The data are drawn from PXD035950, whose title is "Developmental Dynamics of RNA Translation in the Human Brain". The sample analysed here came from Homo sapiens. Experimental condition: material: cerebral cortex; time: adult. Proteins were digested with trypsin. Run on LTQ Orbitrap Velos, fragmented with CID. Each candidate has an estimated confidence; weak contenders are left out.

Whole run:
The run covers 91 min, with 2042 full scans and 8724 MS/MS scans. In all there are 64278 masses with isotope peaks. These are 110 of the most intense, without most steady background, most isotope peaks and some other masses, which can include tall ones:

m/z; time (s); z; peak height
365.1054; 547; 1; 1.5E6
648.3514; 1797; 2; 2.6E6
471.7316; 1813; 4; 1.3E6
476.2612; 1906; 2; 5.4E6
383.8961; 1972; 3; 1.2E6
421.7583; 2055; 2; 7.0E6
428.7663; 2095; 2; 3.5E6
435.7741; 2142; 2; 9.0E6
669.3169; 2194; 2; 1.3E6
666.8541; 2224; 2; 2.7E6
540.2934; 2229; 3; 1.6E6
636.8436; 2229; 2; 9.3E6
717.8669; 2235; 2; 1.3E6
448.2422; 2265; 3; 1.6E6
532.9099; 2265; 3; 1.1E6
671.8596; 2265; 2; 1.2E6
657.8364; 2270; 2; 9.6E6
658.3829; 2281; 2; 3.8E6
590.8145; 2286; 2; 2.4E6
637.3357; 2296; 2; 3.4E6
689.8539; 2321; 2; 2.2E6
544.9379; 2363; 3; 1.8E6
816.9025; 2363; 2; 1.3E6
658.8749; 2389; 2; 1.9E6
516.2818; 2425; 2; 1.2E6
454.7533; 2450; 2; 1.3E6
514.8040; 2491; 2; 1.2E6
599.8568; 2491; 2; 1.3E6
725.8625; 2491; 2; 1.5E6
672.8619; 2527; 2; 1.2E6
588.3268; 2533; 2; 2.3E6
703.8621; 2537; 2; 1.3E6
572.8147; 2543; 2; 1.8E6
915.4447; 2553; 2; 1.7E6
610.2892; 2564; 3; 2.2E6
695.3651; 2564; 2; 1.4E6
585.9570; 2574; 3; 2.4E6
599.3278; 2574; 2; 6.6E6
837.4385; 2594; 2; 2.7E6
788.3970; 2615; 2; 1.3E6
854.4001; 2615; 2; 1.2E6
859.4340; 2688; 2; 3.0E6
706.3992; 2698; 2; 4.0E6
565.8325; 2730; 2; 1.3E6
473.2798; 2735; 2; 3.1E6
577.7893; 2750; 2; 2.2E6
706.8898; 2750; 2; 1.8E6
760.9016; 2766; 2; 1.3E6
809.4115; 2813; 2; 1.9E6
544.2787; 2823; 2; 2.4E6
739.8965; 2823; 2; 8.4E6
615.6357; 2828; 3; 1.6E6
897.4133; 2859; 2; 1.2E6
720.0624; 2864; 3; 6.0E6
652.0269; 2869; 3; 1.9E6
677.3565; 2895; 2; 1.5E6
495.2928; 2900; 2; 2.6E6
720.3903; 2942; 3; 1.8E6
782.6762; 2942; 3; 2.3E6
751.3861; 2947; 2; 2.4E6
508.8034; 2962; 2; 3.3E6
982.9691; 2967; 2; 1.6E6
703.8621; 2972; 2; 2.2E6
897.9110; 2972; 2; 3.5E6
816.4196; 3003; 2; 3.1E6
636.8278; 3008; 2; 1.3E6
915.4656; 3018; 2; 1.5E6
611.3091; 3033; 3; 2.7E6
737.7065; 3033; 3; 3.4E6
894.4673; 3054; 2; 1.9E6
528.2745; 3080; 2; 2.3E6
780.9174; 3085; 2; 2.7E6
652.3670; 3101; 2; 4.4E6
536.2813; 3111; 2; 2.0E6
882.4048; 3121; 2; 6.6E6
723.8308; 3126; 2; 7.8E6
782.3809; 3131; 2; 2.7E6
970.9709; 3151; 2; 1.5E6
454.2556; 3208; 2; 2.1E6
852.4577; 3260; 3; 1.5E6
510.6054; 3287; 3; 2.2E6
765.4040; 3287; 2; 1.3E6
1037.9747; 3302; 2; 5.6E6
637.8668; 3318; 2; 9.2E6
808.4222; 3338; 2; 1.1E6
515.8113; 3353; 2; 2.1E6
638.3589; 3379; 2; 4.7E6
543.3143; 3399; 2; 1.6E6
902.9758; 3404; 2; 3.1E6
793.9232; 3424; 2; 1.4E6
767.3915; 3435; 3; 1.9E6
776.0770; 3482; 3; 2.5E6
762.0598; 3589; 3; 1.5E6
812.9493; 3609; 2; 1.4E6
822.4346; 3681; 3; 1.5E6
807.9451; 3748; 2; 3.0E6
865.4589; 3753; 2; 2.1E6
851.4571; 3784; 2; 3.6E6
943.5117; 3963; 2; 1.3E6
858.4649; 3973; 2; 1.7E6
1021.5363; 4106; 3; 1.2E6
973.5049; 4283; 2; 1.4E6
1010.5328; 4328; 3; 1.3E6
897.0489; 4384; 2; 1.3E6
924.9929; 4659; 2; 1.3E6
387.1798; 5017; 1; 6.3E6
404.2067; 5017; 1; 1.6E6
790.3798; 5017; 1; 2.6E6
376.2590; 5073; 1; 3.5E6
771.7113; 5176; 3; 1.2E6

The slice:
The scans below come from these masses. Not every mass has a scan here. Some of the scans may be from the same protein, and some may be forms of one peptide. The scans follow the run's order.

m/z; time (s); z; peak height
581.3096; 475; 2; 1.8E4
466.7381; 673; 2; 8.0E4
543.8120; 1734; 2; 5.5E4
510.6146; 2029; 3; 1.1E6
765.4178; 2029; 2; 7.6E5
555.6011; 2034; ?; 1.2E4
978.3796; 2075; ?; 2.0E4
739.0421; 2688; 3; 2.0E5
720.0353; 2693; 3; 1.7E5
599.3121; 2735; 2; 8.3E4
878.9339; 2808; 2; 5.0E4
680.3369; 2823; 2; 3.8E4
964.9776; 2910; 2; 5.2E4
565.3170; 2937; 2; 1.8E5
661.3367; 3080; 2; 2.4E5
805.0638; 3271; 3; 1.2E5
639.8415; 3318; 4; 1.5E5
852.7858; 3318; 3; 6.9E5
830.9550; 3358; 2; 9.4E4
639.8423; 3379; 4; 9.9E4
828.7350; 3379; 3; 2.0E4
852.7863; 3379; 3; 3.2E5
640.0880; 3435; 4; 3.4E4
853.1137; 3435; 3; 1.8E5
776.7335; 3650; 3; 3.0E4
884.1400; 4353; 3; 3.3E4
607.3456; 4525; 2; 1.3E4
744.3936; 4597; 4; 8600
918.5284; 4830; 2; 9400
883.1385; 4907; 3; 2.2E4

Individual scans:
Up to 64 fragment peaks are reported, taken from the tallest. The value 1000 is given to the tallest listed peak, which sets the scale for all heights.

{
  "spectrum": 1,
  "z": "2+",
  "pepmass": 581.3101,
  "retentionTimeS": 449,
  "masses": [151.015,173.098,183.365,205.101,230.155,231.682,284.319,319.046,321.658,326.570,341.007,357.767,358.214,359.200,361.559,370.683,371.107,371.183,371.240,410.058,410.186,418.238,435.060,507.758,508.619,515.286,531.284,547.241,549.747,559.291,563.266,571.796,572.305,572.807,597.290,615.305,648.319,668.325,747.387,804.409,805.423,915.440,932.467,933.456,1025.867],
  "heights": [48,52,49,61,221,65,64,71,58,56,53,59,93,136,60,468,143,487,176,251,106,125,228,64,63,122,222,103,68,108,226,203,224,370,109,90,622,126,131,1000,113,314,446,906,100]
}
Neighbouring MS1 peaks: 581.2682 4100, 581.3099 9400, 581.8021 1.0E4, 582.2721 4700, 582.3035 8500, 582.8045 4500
Assigned peaks:
y_6	648.319
y_7	747.387
y_8	804.409
y_9	932.467
y_9-NH3	915.440
precursor-H2O++	572.305
Proposed peptides:
1. TKQGVTEAAEK (99%)

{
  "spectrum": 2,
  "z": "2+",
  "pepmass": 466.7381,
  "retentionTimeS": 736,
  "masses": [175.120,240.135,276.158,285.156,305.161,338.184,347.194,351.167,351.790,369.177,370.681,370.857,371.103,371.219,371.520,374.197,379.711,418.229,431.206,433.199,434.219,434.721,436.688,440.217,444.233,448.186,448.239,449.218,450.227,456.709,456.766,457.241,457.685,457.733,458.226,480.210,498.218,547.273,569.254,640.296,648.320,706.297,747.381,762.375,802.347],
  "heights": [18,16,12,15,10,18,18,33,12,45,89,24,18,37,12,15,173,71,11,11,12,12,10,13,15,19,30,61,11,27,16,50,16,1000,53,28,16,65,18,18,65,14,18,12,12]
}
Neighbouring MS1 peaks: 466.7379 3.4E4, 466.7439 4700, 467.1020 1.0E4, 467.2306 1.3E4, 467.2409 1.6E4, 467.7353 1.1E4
Assigned peaks:
y_2	276.158
y_3	347.194
y_4	418.229
y_5	547.273
y_6	648.320
y_7	747.381
y_7++	374.197
b_3	285.156
b_4-NH3	369.177
b_5-NH3	498.218
b_6-NH3	569.254
b_7-NH3	640.296
precursor-H2O++	457.733
precursor-NH3++	458.226
Proposed peptides:
1. QGVTEAAEK (99%)

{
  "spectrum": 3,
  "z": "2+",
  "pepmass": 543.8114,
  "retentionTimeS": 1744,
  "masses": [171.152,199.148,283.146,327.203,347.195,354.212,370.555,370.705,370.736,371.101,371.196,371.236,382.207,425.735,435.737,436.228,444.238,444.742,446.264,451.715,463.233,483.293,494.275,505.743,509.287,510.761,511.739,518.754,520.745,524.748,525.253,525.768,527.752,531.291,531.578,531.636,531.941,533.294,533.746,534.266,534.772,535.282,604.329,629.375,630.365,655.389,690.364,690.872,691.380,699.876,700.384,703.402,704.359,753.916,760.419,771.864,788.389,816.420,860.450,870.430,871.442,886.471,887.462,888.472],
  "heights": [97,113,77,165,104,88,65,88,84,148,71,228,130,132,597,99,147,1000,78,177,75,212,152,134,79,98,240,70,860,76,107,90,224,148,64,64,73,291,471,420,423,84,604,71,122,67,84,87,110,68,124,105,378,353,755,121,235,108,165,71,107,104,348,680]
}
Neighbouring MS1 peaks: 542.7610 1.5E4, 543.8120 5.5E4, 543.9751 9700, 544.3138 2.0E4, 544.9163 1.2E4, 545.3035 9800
Assigned peaks:
y_3	347.195
y_4	446.264
y_5	533.294
y_6	604.329
y_7	703.402
y_8	760.419
y_9	888.472
y_9++	444.742
y_10++	494.275
b_2	199.148
b_3	327.203
b_5	483.293
y_9-NH3	871.442
y_9-H2O++	435.737
y_9-NH3++	436.228
a_2	171.152
Proposed peptides:
1. VVQGVASVAEK (99%)

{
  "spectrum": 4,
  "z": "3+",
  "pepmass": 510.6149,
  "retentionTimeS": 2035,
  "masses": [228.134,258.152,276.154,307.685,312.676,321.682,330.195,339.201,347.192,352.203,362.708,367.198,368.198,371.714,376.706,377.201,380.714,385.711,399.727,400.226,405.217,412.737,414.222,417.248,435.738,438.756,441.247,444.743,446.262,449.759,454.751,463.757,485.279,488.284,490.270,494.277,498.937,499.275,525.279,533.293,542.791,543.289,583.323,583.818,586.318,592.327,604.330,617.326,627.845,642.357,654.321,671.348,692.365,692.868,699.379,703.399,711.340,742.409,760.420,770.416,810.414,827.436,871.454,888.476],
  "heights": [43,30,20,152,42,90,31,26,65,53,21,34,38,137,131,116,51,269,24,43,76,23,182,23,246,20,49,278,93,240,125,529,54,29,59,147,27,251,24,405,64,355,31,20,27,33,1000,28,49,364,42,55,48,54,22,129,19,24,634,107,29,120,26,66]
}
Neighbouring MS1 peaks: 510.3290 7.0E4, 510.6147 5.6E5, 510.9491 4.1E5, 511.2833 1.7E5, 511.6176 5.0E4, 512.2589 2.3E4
Against scan 3, the neutral mass is about 443.21 Da heavier. Shared peaks include that scan's y_4, y_5, y_6, y_7, y_8, y_9, y_9++ and y_10++. Moved by the same mass: that scan's b_2 to 642.357 (b_6 here), b_3 to 770.416 (b_7 here).
Assigned peaks:
y_2	276.154
y_3	347.192
y_4	446.262
y_5	533.293
y_6	604.330
y_7	703.399
y_7++	352.203
y_8	760.420
y_8++	380.714
y_9	888.476
y_9++	444.743
y_10++	494.277
b_5	543.289
b_6	642.357
b_6++	321.682
b_7	770.416
b_7++	385.711
b_8	827.436
b_8++	414.222
b_9++	463.757
b_10++	499.275
b_11++	542.791
b_12++	592.327
b_13++	627.845
b_14++	692.365
y_6-H2O	586.318
y_8-H2O	742.409
y_9-NH3	871.454
y_9-H2O++	435.738
b_5-H2O	525.279
b_6-H2O++	312.676
b_7-H2O++	376.706
b_7-NH3++	377.201
b_8-NH3	810.414
b_8-H2O++	405.217
b_9-H2O++	454.751
b_10-H2O++	490.270
b_12-H2O++	583.323
b_12-NH3++	583.818
int(VQ)	228.134
b_14++ iso1	692.868
Proposed peptides:
1. TREGVVQGVASVAEK (99%)

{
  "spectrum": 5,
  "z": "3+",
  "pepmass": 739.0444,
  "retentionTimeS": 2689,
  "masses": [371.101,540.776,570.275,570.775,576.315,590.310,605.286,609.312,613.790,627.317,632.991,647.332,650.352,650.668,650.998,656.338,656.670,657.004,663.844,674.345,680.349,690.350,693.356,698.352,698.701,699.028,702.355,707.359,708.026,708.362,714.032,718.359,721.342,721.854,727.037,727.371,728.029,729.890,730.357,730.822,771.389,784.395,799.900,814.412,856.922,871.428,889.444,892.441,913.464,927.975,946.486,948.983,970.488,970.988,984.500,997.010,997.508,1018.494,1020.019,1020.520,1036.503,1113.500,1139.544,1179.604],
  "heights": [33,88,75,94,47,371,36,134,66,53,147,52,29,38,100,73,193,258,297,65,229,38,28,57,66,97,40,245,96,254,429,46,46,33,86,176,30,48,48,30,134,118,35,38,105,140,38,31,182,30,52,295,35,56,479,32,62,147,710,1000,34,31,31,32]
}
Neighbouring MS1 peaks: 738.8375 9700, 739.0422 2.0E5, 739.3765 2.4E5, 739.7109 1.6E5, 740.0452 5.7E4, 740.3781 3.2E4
Assigned peaks:
y_8	674.345
y_11	889.444
y_12	1036.503
b_11++	540.776
b_12	1179.604
b_12++	590.310
b_13++	663.844
b_14++	707.359
b_16++	771.389
b_17++	799.900
b_18++	856.922
b_19++	913.464
b_20++	948.983
b_21++	984.500
b_22++	1020.019
y_8-H2O	656.338
y_9-H2O	727.371
y_10-H2O	784.395
y_11-H2O	871.428
y_12-H2O	1018.494
b_14-H2O++	698.352
b_22++ iso1	1020.520
Proposed peptides:
1. TKEQASHLGGAVFSGAGNIAAATG (90%)

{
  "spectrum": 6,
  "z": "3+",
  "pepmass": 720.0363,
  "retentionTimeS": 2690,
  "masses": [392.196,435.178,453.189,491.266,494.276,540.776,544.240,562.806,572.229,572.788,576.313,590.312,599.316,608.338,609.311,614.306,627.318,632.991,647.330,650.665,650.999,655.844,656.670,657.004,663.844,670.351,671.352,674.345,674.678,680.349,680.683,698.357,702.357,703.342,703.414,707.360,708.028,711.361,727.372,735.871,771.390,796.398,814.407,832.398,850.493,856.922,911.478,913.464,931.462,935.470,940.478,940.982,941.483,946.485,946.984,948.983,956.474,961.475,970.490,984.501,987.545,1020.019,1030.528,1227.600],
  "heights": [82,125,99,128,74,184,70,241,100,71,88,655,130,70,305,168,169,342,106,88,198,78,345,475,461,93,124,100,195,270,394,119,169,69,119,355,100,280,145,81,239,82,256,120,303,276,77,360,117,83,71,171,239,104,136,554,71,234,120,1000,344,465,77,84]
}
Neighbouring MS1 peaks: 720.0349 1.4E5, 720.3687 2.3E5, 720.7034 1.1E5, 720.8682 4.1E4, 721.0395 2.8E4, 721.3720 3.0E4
Compared with scan 5, this peptide measures about 57.02 Da lighter. The peaks in common include that scan's b_13++, b_14++, b_16++, b_18++, b_19++, b_20++, b_21++ and b_22++.
Assigned peaks:
b_11++	540.776
b_12++	590.312
b_13++	663.844
b_14++	707.360
b_15++	735.871
b_16++	771.390
b_18++	856.922
b_19++	913.464
b_20++	948.983
b_21++	984.501
b_22++	1020.019
y_7-H2O	599.316
y_8-H2O	670.351
y_9-H2O	727.372
y_10-H2O	814.407
y_11-H2O	961.475
b_14-H2O++	698.357
b_20-NH3++	940.478
Proposed peptides:
1. TKEQASHLGGAVFSGAGNIAAAT (99%)

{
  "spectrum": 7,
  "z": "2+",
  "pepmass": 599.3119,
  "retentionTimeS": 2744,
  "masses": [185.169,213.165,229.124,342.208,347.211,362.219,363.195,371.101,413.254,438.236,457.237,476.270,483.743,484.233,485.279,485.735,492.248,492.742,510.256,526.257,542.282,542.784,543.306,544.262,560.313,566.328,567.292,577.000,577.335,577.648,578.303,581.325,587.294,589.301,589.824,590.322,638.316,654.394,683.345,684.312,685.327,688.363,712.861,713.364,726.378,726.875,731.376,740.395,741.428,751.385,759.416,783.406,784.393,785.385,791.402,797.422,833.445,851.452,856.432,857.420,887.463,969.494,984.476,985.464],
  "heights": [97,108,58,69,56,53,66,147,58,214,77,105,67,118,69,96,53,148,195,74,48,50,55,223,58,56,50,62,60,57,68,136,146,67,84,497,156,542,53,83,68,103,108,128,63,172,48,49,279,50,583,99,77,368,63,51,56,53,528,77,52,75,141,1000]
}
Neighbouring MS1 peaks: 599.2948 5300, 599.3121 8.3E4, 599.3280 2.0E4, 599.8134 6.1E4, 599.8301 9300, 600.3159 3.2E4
Assigned peaks:
y_4	510.256
y_5	638.316
y_6	785.385
y_7	856.432
y_8	985.464
b_3	342.208
b_5	560.313
b_6	688.363
y_4-H2O	492.248
y_8-H2O++	484.233
Proposed peptides:
1. LVQ[Deamidated]AFQFTDK (95%)

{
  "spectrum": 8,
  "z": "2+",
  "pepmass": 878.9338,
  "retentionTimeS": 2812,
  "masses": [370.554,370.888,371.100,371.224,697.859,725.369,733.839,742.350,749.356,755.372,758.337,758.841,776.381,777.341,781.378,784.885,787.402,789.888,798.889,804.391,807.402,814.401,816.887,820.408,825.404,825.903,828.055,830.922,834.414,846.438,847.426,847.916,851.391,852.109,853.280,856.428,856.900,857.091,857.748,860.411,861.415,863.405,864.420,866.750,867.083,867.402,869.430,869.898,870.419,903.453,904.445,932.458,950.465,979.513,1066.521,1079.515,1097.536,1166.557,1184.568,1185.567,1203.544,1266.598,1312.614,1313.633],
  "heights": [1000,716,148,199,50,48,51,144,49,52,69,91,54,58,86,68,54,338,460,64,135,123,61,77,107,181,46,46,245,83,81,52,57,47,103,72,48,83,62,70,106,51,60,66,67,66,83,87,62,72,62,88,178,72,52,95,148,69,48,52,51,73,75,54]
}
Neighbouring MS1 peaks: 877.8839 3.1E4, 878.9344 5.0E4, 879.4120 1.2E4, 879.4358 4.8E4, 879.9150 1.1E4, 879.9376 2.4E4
Assigned peaks:
y_9	807.402
y_18++	814.401
b_9	851.391
b_10	950.465
b_11	1097.536
b_12	1184.568
b_14	1312.614
b_16++	742.350
b_17++	798.889
b_18++	834.414
b_10-H2O	932.458
b_11-H2O	1079.515
b_12-H2O	1166.557
b_16-NH3++	733.839
b_17-H2O++	789.888
b_18-H2O++	825.404
b_18-NH3++	825.903
precursor-NH3++	870.419
b_12 iso1	1185.567
Proposed peptides:
1. EQASHLGGAVFSGAGNIAA (99%)

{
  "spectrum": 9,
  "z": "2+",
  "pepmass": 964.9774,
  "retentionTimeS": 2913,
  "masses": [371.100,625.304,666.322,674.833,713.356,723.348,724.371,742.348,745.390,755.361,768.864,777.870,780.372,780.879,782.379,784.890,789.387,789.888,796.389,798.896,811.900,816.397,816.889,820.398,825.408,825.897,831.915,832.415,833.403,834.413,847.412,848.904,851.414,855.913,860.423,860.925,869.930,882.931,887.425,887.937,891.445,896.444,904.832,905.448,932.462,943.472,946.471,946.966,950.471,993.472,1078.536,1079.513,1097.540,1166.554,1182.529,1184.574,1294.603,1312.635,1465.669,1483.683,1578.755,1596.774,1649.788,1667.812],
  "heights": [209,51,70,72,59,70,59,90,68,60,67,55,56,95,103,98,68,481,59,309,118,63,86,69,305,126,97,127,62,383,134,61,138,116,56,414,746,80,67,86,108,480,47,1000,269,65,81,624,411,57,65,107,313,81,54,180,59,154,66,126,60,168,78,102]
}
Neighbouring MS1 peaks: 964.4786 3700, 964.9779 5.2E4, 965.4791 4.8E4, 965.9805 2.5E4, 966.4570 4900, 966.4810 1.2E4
Against scan 8, the neutral mass is about 172.09 Da heavier. Recurring here: scan 8's b_10, b_11, b_12, b_14, b_16++, b_17++ and b_18++.
Assigned peaks:
y_9	745.390
y_10	832.415
y_12	1078.536
b_6	666.322
b_7	723.348
b_8	780.372
b_9	851.414
b_10	950.471
b_11	1097.540
b_12	1184.574
b_14	1312.635
b_16	1483.683
b_16++	742.348
b_17	1596.774
b_17++	798.896
b_18	1667.812
b_18++	834.413
b_19++	869.930
b_20++	905.448
y_20-H2O++	891.445
b_9-H2O	833.403
b_10-H2O	932.462
b_11-H2O	1079.513
b_12-H2O	1166.554
b_14-H2O	1294.603
b_16-H2O	1465.669
b_17-H2O	1578.755
b_17-H2O++	789.888
b_18-H2O	1649.788
b_18-H2O++	825.408
b_18-NH3++	825.897
b_19-H2O++	860.925
b_20-H2O++	896.444
Proposed peptides:
1. EQASHLGGAVFSGAGNIAAAT (99%)

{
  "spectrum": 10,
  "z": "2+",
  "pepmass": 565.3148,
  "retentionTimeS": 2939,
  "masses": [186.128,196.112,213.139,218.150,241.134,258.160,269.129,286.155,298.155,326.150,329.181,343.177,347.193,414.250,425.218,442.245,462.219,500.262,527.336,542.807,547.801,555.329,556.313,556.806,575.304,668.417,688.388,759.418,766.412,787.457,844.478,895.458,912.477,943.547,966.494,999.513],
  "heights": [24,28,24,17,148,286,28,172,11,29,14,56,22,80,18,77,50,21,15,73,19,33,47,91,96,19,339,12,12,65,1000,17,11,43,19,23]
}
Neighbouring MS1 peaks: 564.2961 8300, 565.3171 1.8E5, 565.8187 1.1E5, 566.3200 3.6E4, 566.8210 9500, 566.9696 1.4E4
Assigned peaks:
y_2	218.150
y_3	347.193
y_4	462.219
y_5	575.304
y_6	688.388
y_7	787.457
y_8	844.478
y_9	943.547
b_2	286.155
b_3	343.177
b_4	442.245
b_5	555.329
b_6	668.417
b_8	912.477
y_3-H2O	329.181
a_2	258.160
a_4	414.250
a_5	527.336
precursor-H2O++	556.313
precursor-NH3++	556.806
Proposed peptides:
1. WVGVILDEAK (99%)

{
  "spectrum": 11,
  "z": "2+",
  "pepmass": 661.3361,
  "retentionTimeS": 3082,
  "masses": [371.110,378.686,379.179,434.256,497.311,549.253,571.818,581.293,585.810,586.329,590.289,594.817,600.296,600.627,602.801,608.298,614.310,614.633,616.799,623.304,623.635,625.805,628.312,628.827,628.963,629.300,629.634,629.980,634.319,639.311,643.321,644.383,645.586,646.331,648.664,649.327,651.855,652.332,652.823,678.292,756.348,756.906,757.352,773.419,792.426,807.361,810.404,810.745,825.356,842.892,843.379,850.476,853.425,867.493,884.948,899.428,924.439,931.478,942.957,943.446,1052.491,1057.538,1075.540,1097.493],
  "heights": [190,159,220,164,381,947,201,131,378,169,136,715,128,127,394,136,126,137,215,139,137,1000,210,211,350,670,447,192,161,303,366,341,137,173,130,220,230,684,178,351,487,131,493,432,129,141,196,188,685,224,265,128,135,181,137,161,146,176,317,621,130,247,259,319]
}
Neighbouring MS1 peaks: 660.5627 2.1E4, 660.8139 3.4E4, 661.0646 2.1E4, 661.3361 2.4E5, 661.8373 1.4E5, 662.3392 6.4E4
Assigned peaks:
y_6	549.253
y_7	678.292
y_8	825.356
y_9	924.439
y_10	1052.491
b_5	497.311
b_6	644.383
b_7	773.419
b_9	931.478
b_11	1075.540
y_8-H2O	807.361
b_11-H2O	1057.538
precursor-H2O++	652.332
precursor-NH3++	652.823
Proposed peptides:
1. AVVQVFEGTSGID (99%)

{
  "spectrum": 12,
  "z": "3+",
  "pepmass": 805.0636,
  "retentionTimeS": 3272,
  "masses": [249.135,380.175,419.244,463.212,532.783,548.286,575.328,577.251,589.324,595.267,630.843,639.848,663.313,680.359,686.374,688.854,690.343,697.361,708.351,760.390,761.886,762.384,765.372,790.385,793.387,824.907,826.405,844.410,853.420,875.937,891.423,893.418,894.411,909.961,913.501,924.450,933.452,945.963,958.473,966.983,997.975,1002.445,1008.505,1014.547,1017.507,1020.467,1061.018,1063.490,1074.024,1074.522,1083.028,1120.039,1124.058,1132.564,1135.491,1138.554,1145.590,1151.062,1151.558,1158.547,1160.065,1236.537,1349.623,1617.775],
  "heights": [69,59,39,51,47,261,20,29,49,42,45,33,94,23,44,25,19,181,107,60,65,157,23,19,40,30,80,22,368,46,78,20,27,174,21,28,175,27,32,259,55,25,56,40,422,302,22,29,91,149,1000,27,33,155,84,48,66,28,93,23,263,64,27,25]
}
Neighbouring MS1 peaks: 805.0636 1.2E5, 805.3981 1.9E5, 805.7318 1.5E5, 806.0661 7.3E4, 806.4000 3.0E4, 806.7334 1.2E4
Assigned peaks: nothing assigned
Proposed peptides: none found

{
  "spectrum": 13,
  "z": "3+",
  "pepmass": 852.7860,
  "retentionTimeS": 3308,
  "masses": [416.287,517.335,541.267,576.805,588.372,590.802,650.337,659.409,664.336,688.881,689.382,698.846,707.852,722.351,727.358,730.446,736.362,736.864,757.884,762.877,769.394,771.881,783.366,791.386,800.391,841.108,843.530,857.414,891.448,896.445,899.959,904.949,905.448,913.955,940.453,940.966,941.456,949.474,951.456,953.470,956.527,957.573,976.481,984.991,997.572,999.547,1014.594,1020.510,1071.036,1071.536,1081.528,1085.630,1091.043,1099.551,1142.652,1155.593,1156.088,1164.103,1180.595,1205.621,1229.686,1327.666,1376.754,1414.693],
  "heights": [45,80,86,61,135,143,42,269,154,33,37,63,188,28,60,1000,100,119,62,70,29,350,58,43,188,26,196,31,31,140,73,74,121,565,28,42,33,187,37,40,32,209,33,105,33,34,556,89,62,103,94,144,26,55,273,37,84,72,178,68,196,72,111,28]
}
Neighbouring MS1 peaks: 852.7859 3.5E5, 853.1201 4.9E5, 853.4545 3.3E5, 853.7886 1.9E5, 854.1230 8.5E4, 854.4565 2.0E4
Assigned peaks:
y_4	416.287
y_5	517.335
y_6	588.372
y_7	659.409
y_8	730.446
y_9	843.530
y_10	957.573
y_11	1014.594
y_12	1085.630
y_13	1142.652
y_14	1229.686
y_15	1376.754
y_15++	688.881
y_22++	999.547
y_25++	1164.103
b_7	783.366
b_8	896.445
b_9	953.470
b_11	1081.528
b_11++	541.267
b_12	1180.595
b_12++	590.802
b_13	1327.666
b_13++	664.336
b_14	1414.693
b_14++	707.852
b_15++	736.362
b_16++	771.881
b_17++	800.391
b_18++	857.414
b_19++	913.955
b_20++	949.474
b_21++	984.991
b_22++	1020.510
b_23++	1071.036
b_24++	1099.551
b_25++	1156.088
b_26++	1205.621
y_11-NH3	997.572
y_25-NH3++	1155.593
b_14-H2O++	698.846
b_15-H2O++	727.358
b_16-H2O++	762.877
b_17-H2O++	791.386
b_19-H2O++	904.949
b_19-NH3++	905.448
b_20-NH3++	940.966
b_21-NH3++	976.481
y_15++ iso1	689.382
b_15++ iso1	736.864
b_23++ iso1	1071.536
Proposed peptides:
1. TKEQ[Deamidated]ASHLGGAVFSGAGNIAAATGLVK (90%)

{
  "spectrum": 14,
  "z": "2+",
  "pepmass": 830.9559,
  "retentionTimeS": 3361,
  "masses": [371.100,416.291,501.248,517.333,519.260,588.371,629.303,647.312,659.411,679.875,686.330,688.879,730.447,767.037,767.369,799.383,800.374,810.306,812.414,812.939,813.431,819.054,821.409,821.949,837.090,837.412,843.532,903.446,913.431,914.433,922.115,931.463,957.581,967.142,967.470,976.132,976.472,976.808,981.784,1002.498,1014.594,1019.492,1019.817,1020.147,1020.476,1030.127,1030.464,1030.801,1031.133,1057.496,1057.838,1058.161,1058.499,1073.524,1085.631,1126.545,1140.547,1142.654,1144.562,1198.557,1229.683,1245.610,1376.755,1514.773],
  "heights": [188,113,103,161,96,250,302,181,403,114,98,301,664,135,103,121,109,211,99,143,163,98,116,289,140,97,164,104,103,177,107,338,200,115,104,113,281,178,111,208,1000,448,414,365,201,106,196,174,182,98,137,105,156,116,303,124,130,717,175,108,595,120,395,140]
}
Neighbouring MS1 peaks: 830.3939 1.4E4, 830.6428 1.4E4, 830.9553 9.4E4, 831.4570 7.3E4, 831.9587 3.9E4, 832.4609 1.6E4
Against scan 13, the neutral mass is about 895.44 Da lighter. Recurring here: that scan's y_9, y_10, y_11, y_12, y_13, y_14, y_15 and y_15++. Shifted by that mass: scan 13's b_14 to 519.260 (b_6 here).
Assigned peaks:
y_4	416.291
y_5	517.333
y_6	588.371
y_7	659.411
y_8	730.447
y_9	843.532
y_10	957.581
y_11	1014.594
y_12	1085.631
y_13	1142.654
y_14	1229.683
y_15	1376.755
y_15++	688.879
b_6	519.260
b_8	647.312
b_11	931.463
b_12	1002.498
b_13	1073.524
b_14	1144.562
b_15	1245.610
y_15-H2O++	679.875
b_6-H2O	501.248
b_8-H2O	629.303
b_9-H2O	686.330
b_10-H2O	800.374
b_11-NH3	914.433
precursor-H2O++	821.949
Proposed peptides:
1. GGAVFSGAGNIAAATGLVK (99%)

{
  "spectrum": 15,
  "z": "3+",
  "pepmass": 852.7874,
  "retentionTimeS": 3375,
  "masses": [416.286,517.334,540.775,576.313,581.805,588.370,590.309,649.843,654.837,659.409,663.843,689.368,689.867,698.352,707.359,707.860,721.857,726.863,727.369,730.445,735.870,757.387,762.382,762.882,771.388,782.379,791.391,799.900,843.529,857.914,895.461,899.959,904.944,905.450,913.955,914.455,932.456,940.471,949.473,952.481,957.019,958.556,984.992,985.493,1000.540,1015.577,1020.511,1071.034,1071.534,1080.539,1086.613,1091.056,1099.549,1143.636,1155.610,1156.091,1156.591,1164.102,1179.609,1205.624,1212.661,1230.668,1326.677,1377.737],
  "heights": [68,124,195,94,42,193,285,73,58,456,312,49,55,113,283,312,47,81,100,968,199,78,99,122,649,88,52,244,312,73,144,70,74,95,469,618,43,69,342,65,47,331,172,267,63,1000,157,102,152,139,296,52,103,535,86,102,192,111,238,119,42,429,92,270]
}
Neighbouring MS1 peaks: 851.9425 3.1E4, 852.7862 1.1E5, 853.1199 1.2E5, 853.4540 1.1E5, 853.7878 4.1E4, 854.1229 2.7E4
Same precursor as scan 13. A modification may sit on another residue here, which would move the fragments between the two sites. Recurring here: scan 13's b_26++, y_4, y_5, y_6, y_7, y_8, y_9 and y_25++.
Assigned peaks:
y_4	416.286
y_5	517.334
y_6	588.370
y_7	659.409
y_8	730.445
y_9	843.529
y_10	958.556
y_11	1015.577
y_12	1086.613
y_13	1143.636
y_14	1230.668
y_15	1377.737
y_15++	689.368
y_25++	1164.102
b_7	782.379
b_8	895.461
b_9	952.481
b_11	1080.539
b_11++	540.775
b_12	1179.609
b_12++	590.309
b_13	1326.677
b_13++	663.843
b_14++	707.359
b_15++	735.870
b_16++	771.388
b_17++	799.900
b_19++	913.955
b_20++	949.473
b_21++	984.992
b_22++	1020.511
b_23++	1071.034
b_24++	1099.549
b_25++	1156.091
b_26++	1205.624
y_14-H2O	1212.661
b_13-H2O++	654.837
b_14-H2O++	698.352
b_15-H2O++	726.863
b_16-H2O++	762.382
b_16-NH3++	762.882
b_17-NH3++	791.391
b_19-H2O++	904.944
b_19-NH3++	905.450
b_20-H2O++	940.471
y_15++ iso1	689.867
b_14++ iso1	707.860
b_15-H2O++ iso1	727.369
b_19++ iso1	914.455
b_21++ iso1	985.493
b_23++ iso1	1071.534
b_25++ iso1	1156.591
Proposed peptides:
1. TKEQASHLGGAVFSGAGN[Deamidated]IAAATGLVK (99%)

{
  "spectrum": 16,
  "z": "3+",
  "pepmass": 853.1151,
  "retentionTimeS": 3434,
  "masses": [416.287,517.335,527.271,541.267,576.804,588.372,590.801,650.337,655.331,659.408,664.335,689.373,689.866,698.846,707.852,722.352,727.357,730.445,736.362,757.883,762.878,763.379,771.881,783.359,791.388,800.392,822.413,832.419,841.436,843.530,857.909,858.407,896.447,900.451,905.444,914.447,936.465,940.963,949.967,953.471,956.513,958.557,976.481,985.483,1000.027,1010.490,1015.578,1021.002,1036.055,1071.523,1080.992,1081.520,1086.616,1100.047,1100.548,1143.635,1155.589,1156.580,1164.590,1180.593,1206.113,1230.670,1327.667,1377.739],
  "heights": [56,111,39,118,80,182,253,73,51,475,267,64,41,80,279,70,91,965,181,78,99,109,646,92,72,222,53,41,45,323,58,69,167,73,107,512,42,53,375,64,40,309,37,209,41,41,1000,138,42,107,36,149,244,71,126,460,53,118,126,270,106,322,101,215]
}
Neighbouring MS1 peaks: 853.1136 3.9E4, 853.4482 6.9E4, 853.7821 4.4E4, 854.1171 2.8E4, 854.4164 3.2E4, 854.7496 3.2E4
Against scan 15, the neutral mass is about 0.98 Da heavier. Recurring here: scan 15's y_9, y_10, y_11, y_12, y_13, y_14, y_15 and y_15++. Shifted by that mass, divided by the ion's charge: that scan's b_7 to 783.359, b_8 to 896.447, b_9 to 953.471, b_11 to 1081.520, b_11++ to 541.267.
Assigned peaks:
y_4	416.287
y_5	517.335
y_6	588.372
y_7	659.408
y_8	730.445
y_9	843.530
y_10	958.557
y_11	1015.578
y_12	1086.616
y_13	1143.635
y_14	1230.670
y_15	1377.739
y_15++	689.373
y_21++	956.513
y_22++	1000.027
y_25++	1164.590
b_7	783.359
b_8	896.447
b_9	953.471
b_10	1010.490
b_11	1081.520
b_11++	541.267
b_12	1180.593
b_12++	590.801
b_13	1327.667
b_13++	664.335
b_14++	707.852
b_15++	736.362
b_16++	771.881
b_17++	800.392
b_18++	857.909
b_19++	914.447
b_20++	949.967
b_21++	985.483
b_22++	1021.002
b_23++	1071.523
b_24++	1100.047
b_25++	1156.580
b_26++	1206.113
y_25-H2O++	1155.589
b_13-H2O++	655.331
b_14-H2O++	698.846
b_15-H2O++	727.357
b_16-H2O++	762.878
b_17-H2O++	791.388
b_19-H2O++	905.444
b_20-H2O++	940.963
b_21-H2O++	976.481
b_16-H2O++ iso1	763.379
b_18++ iso1	858.407
b_24++ iso1	1100.548
Proposed peptides:
1. TKEQ[Deamidated]ASHLGGAVFSGAGN[Deamidated]IAAATGLVK (90%)

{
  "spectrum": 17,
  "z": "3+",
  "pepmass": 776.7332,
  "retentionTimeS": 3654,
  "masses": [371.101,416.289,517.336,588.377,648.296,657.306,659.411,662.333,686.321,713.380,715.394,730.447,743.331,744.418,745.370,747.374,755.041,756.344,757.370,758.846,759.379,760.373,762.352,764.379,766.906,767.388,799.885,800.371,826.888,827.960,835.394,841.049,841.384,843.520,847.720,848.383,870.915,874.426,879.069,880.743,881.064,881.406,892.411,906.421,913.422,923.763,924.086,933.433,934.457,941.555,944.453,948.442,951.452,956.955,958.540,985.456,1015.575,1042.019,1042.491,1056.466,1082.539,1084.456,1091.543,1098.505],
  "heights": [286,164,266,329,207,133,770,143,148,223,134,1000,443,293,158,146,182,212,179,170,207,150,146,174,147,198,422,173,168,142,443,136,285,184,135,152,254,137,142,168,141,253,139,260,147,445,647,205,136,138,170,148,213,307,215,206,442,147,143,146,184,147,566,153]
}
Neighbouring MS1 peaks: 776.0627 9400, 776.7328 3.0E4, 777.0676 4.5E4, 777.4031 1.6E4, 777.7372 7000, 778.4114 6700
Against scan 13, this peptide measures about 228.16 Da lighter. Recurring here: scan 13's y_4, y_5, y_6, y_7, y_8 and y_9. Shifted by that mass, divided by the ion's charge: scan 13's b_18++ to 743.331 (b_16++ here), b_19++ to 799.885 (b_17++ here), b_20++ to 835.394 (b_18++ here), b_21++ to 870.915 (b_19++ here), b_22++ to 906.421 (b_20++ here).
Assigned peaks:
y_4	416.289
y_5	517.336
y_6	588.377
y_7	659.411
y_8	730.447
y_9	843.520
y_10	958.540
y_11	1015.575
b_10	951.452
b_11	1098.505
b_14++	657.306
b_16++	743.331
b_17++	799.885
b_18++	835.394
b_19++	870.915
b_20++	906.421
b_21++	956.955
b_22++	985.456
b_23++	1042.019
b_24++	1091.543
b_10-H2O	933.433
b_14-H2O++	648.296
b_18-NH3++	826.888
b_21-NH3++	948.442
b_24-H2O++	1082.539
Proposed peptides:
1. EQ[Deamidated]ASHLGGAVFSGAGN[Deamidated]IAAATGLVK (80%)

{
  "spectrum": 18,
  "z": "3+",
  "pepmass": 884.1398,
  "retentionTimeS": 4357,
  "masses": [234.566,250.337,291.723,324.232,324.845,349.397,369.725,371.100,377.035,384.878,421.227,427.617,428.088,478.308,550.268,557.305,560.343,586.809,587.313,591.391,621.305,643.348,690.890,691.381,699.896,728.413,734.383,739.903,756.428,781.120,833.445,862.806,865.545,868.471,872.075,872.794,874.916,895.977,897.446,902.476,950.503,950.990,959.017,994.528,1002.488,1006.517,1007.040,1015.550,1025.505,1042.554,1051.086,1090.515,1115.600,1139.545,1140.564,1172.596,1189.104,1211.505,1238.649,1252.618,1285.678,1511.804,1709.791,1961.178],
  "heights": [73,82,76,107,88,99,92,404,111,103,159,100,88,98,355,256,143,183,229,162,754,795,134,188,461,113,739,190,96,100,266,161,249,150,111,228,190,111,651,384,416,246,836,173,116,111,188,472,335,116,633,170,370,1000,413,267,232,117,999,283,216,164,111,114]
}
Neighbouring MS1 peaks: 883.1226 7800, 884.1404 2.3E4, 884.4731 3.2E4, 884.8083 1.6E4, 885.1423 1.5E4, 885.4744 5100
Assigned peaks:
y_3	421.227
y_4	550.268
y_5	621.305
y_6	734.383
y_7	897.446
y_8	1025.505
y_9	1139.545
y_10	1252.618
y_12++	739.903
b_8	1002.488
b_10	1172.596
b_10++	586.809
b_11	1285.678
b_11++	643.348
b_12++	699.896
b_13++	756.428
b_16++	959.017
b_17++	1015.550
b_18++	1051.086
b_19++	1115.600
b_20++	1189.104
b_21++	1238.649
y_5-CH4SO	557.305
y_7-CH4SO	833.445
b_12-H2O++	690.890
b_12-NH3++	691.381
b_15-H2O++	868.471
b_16-NH3++	950.503
b_17-NH3++	1007.040
b_18-NH3++	1042.554
precursor-CH4SO+++	862.806
b_10++ iso1	587.313
Proposed peptides:
1. QFLNRDDIGIILINQYIAEM[Oxidation]VR (99%)

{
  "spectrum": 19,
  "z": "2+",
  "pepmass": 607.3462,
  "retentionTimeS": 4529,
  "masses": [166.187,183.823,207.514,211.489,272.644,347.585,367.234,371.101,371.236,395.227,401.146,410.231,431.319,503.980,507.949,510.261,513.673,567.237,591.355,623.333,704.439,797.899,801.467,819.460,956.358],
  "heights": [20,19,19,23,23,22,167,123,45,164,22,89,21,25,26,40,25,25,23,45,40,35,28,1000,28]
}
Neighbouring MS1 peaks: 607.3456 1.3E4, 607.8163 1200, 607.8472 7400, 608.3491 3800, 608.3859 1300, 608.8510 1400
Assigned peaks:
y_4	510.261
y_5	623.333
y_7	819.460
y_7++	410.231
b_4	395.227
b_6	591.355
b_7	704.439
a_4	367.234
Proposed peptides:
1. [Gln->pyro-Glu]-QGLLPVLESFK (90%)

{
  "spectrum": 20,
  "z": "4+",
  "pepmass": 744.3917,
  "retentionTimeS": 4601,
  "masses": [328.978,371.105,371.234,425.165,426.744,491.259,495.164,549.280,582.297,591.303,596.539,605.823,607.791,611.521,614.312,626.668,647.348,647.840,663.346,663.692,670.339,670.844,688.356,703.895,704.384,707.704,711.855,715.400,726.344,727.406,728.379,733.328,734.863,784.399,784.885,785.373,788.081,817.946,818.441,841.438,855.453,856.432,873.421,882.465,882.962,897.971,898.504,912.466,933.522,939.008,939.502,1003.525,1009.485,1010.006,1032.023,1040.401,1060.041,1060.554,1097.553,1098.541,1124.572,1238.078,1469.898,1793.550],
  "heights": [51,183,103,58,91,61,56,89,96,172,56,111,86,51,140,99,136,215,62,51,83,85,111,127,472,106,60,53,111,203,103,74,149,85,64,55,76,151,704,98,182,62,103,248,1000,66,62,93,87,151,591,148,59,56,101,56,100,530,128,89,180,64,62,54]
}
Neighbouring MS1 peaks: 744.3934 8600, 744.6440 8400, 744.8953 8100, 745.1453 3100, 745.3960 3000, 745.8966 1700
Assigned peaks:
y_6	715.400
y_7++	426.744
y_8++	491.259
y_10++	591.303
y_11++	647.840
y_12++	704.384
y_14++	818.441
y_15++	882.962
y_16++	939.502
y_16+++	626.668
y_17++	1003.525
y_18++	1032.023
y_18+++	688.356
y_19++	1060.554
y_20++	1124.572
b_3	371.234
b_5	614.312
b_6	727.406
b_7	855.453
b_8	912.466
b_10	1097.553
b_10++	549.280
b_11++	605.823
b_12++	670.339
b_13++	734.863
b_14++	784.399
y_10-H2O++	582.297
b_13-NH3++	726.344
b_12++ iso1	670.844
Proposed peptides:
1. KLEDQLQGGQLEEVILQ[Deamidated]AEHELNLAR (95%)

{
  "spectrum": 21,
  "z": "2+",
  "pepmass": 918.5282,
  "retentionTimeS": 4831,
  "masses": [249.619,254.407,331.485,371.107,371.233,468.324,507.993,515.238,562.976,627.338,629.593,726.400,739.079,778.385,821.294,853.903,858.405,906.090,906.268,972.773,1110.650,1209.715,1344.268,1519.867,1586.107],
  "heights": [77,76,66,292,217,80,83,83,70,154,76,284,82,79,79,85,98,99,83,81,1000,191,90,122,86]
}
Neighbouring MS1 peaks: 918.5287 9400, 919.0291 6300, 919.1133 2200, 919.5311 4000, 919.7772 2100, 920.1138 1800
Assigned peaks:
y_11	1110.650
y_12	1209.715
b_6	627.338
b_7	726.400
Proposed peptides:
1. DVVEIAVPENLVGAILGK (60%)

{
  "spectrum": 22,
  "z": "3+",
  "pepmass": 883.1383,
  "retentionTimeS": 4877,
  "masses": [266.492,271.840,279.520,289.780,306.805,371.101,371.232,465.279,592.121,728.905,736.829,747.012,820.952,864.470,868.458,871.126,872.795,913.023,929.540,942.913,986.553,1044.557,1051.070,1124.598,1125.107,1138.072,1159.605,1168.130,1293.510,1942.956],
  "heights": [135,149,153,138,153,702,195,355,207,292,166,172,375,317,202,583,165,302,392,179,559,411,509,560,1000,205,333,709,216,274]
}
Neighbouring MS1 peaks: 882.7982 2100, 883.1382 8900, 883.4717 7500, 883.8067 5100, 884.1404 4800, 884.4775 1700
Assigned peaks:
y_9	929.540
y_9++	465.279
y_10	1044.557
y_14++	728.905
y_16++	820.952
y_18++	913.023
y_19++	986.553
y_20++	1051.070
y_21++	1124.598
y_22++	1168.130
y_22-NH3++	1159.605
y_21++ iso1	1125.107
Proposed peptides:
1. GPGTSFEFALAIVEALN[Deamidated]GKEVAAQVK (90%)

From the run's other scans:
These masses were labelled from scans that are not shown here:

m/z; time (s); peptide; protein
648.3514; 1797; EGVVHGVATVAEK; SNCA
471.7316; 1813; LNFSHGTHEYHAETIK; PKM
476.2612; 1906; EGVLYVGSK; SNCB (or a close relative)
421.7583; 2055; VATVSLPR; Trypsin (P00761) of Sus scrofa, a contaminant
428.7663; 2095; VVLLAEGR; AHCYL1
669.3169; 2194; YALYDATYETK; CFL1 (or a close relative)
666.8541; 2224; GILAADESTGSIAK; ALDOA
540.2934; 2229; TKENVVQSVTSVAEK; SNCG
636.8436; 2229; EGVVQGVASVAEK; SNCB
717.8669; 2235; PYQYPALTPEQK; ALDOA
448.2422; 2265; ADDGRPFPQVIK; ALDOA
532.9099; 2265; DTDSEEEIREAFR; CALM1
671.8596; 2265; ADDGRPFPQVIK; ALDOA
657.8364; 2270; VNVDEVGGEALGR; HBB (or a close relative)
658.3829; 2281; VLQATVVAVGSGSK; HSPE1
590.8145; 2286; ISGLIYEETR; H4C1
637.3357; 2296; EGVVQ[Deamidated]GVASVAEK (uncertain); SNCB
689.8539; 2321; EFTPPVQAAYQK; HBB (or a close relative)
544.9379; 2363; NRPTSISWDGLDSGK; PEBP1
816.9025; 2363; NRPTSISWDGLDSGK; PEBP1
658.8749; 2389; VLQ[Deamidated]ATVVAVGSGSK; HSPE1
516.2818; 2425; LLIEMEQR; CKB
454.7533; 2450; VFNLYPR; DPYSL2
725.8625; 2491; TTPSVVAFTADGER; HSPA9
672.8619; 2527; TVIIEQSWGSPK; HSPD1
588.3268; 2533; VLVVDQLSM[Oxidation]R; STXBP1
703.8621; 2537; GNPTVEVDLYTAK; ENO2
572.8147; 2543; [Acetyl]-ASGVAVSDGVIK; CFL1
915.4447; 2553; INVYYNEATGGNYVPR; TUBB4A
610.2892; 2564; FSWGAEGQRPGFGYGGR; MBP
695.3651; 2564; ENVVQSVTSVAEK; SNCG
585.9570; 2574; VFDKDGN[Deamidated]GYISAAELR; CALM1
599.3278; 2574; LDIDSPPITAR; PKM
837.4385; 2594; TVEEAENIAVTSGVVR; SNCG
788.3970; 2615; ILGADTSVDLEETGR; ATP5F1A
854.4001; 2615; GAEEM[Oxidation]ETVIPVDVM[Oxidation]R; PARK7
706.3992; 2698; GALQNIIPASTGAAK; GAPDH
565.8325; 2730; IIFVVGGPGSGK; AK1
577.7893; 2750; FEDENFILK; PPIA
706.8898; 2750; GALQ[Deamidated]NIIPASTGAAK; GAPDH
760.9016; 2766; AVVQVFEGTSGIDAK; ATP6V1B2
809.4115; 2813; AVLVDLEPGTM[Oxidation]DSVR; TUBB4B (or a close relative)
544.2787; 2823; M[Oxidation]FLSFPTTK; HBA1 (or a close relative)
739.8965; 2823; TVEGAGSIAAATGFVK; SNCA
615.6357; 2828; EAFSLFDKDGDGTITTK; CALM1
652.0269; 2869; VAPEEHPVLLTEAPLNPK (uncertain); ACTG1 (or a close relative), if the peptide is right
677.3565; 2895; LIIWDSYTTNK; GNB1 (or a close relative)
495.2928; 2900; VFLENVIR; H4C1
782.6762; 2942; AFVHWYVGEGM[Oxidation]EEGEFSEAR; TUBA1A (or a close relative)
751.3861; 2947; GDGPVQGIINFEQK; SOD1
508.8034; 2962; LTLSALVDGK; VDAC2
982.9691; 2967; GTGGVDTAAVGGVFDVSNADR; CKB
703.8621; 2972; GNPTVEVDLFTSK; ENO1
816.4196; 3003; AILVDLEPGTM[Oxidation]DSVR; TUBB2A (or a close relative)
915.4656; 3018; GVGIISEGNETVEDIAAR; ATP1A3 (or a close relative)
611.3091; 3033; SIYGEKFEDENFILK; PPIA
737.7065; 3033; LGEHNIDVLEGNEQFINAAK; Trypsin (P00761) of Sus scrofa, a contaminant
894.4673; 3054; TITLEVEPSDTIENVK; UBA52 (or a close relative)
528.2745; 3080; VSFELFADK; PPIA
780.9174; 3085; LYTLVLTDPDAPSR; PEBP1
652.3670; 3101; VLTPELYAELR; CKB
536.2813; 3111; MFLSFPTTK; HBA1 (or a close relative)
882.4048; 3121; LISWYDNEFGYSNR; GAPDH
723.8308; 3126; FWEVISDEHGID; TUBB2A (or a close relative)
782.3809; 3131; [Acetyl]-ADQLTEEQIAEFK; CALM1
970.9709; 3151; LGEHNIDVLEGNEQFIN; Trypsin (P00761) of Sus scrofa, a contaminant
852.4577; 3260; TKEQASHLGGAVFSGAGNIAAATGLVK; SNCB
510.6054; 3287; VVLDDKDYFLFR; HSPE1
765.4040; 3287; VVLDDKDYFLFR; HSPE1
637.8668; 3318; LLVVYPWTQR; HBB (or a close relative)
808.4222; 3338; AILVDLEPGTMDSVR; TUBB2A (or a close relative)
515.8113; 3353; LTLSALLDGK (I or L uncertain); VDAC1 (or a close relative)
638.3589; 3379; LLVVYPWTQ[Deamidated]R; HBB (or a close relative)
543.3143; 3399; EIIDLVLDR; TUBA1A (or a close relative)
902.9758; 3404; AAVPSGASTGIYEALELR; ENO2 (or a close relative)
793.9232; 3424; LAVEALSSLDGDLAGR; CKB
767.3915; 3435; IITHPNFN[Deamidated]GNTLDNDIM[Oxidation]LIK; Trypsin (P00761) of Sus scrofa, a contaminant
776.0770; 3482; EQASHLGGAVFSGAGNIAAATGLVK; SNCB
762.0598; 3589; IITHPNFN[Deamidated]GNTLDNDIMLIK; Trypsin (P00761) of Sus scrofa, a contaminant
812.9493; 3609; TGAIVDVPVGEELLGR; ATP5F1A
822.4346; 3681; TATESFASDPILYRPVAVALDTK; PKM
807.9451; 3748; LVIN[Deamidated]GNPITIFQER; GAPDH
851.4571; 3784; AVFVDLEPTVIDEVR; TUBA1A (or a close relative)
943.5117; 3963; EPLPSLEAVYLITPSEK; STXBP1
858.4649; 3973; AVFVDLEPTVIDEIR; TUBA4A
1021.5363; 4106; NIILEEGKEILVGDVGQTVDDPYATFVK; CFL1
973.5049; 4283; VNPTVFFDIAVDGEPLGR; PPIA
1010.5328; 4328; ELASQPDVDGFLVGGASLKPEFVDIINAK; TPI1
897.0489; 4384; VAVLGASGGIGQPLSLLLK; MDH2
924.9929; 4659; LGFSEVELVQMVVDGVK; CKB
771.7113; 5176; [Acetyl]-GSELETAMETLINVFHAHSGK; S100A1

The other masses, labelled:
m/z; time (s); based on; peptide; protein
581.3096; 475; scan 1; TKQGVTEAAEK; SNCB (or a close relative)
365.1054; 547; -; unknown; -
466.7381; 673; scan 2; QGVTEAAEK; SNCB (or a close relative)
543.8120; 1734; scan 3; VVQGVASVAEK; SNCB
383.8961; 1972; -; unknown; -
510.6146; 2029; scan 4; TREGVVQGVASVAEK; SNCB
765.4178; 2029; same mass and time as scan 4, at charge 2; TREGVVQGVASVAEK; SNCB
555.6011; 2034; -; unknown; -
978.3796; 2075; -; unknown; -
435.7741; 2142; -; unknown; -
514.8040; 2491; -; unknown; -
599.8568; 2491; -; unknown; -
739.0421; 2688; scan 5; TKEQASHLGGAVFSGAGNIAAATG; SNCB
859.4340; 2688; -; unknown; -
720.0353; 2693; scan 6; TKEQASHLGGAVFSGAGNIAAAT; SNCB
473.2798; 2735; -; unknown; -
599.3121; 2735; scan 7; LVQ[Deamidated]AFQFTDK; PRDX1
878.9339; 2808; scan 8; EQASHLGGAVFSGAGNIAA; SNCB
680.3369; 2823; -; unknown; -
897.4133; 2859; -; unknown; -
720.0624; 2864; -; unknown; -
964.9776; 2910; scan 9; EQASHLGGAVFSGAGNIAAAT; SNCB
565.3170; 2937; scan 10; WVGVILDEAK; DCTN1
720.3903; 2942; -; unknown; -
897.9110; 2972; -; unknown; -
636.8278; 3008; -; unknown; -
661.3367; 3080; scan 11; AVVQVFEGTSGID; ATP6V1B2
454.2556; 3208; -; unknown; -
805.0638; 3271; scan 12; unknown; -
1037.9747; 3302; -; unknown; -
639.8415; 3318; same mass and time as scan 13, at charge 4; TKEQ[Deamidated]ASHLGGAVFSGAGNIAAATGLVK; SNCB
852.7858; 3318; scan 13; TKEQ[Deamidated]ASHLGGAVFSGAGNIAAATGLVK; SNCB
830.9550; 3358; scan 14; GGAVFSGAGNIAAATGLVK; SNCB
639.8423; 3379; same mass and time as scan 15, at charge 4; TKEQASHLGGAVFSGAGN[Deamidated]IAAATGLVK; SNCB
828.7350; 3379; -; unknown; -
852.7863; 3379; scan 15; TKEQASHLGGAVFSGAGN[Deamidated]IAAATGLVK; SNCB
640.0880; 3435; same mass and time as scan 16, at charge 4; TKEQ[Deamidated]ASHLGGAVFSGAGN[Deamidated]IAAATGLVK; SNCB
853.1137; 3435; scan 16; TKEQ[Deamidated]ASHLGGAVFSGAGN[Deamidated]IAAATGLVK; SNCB
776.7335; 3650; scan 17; EQ[Deamidated]ASHLGGAVFSGAGN[Deamidated]IAAATGLVK (uncertain); SNCB, if the peptide is right
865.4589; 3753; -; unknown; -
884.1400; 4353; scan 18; QFLNRDDIGIILINQYIAEM[Oxidation]VR; ATP6V1F
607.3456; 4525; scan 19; [Gln->pyro-Glu]-QGLLPVLESFK; APOA1
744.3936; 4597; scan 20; KLEDQLQGGQLEEVILQ[Deamidated]AEHELNLAR; NDUFA5
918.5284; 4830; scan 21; DVVEIAVPENLVGAILGK (uncertain); NOVA1, if the peptide is right
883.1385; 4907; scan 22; GPGTSFEFALAIVEALN[Deamidated]GKEVAAQVK; PARK7
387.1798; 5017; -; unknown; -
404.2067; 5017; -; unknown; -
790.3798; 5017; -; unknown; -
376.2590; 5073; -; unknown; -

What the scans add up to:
- Scans 1, 2, 3, 4, 5, 6, 8, 9, 13, 14, 15 and 16: 10 peptides of Beta-synuclein (SNCB, Q16143). These scans cover residues 22-32 and 44-85 of its 134 residues. 2 of the peptides could also come from a close relative. Scan 17 may belong here too.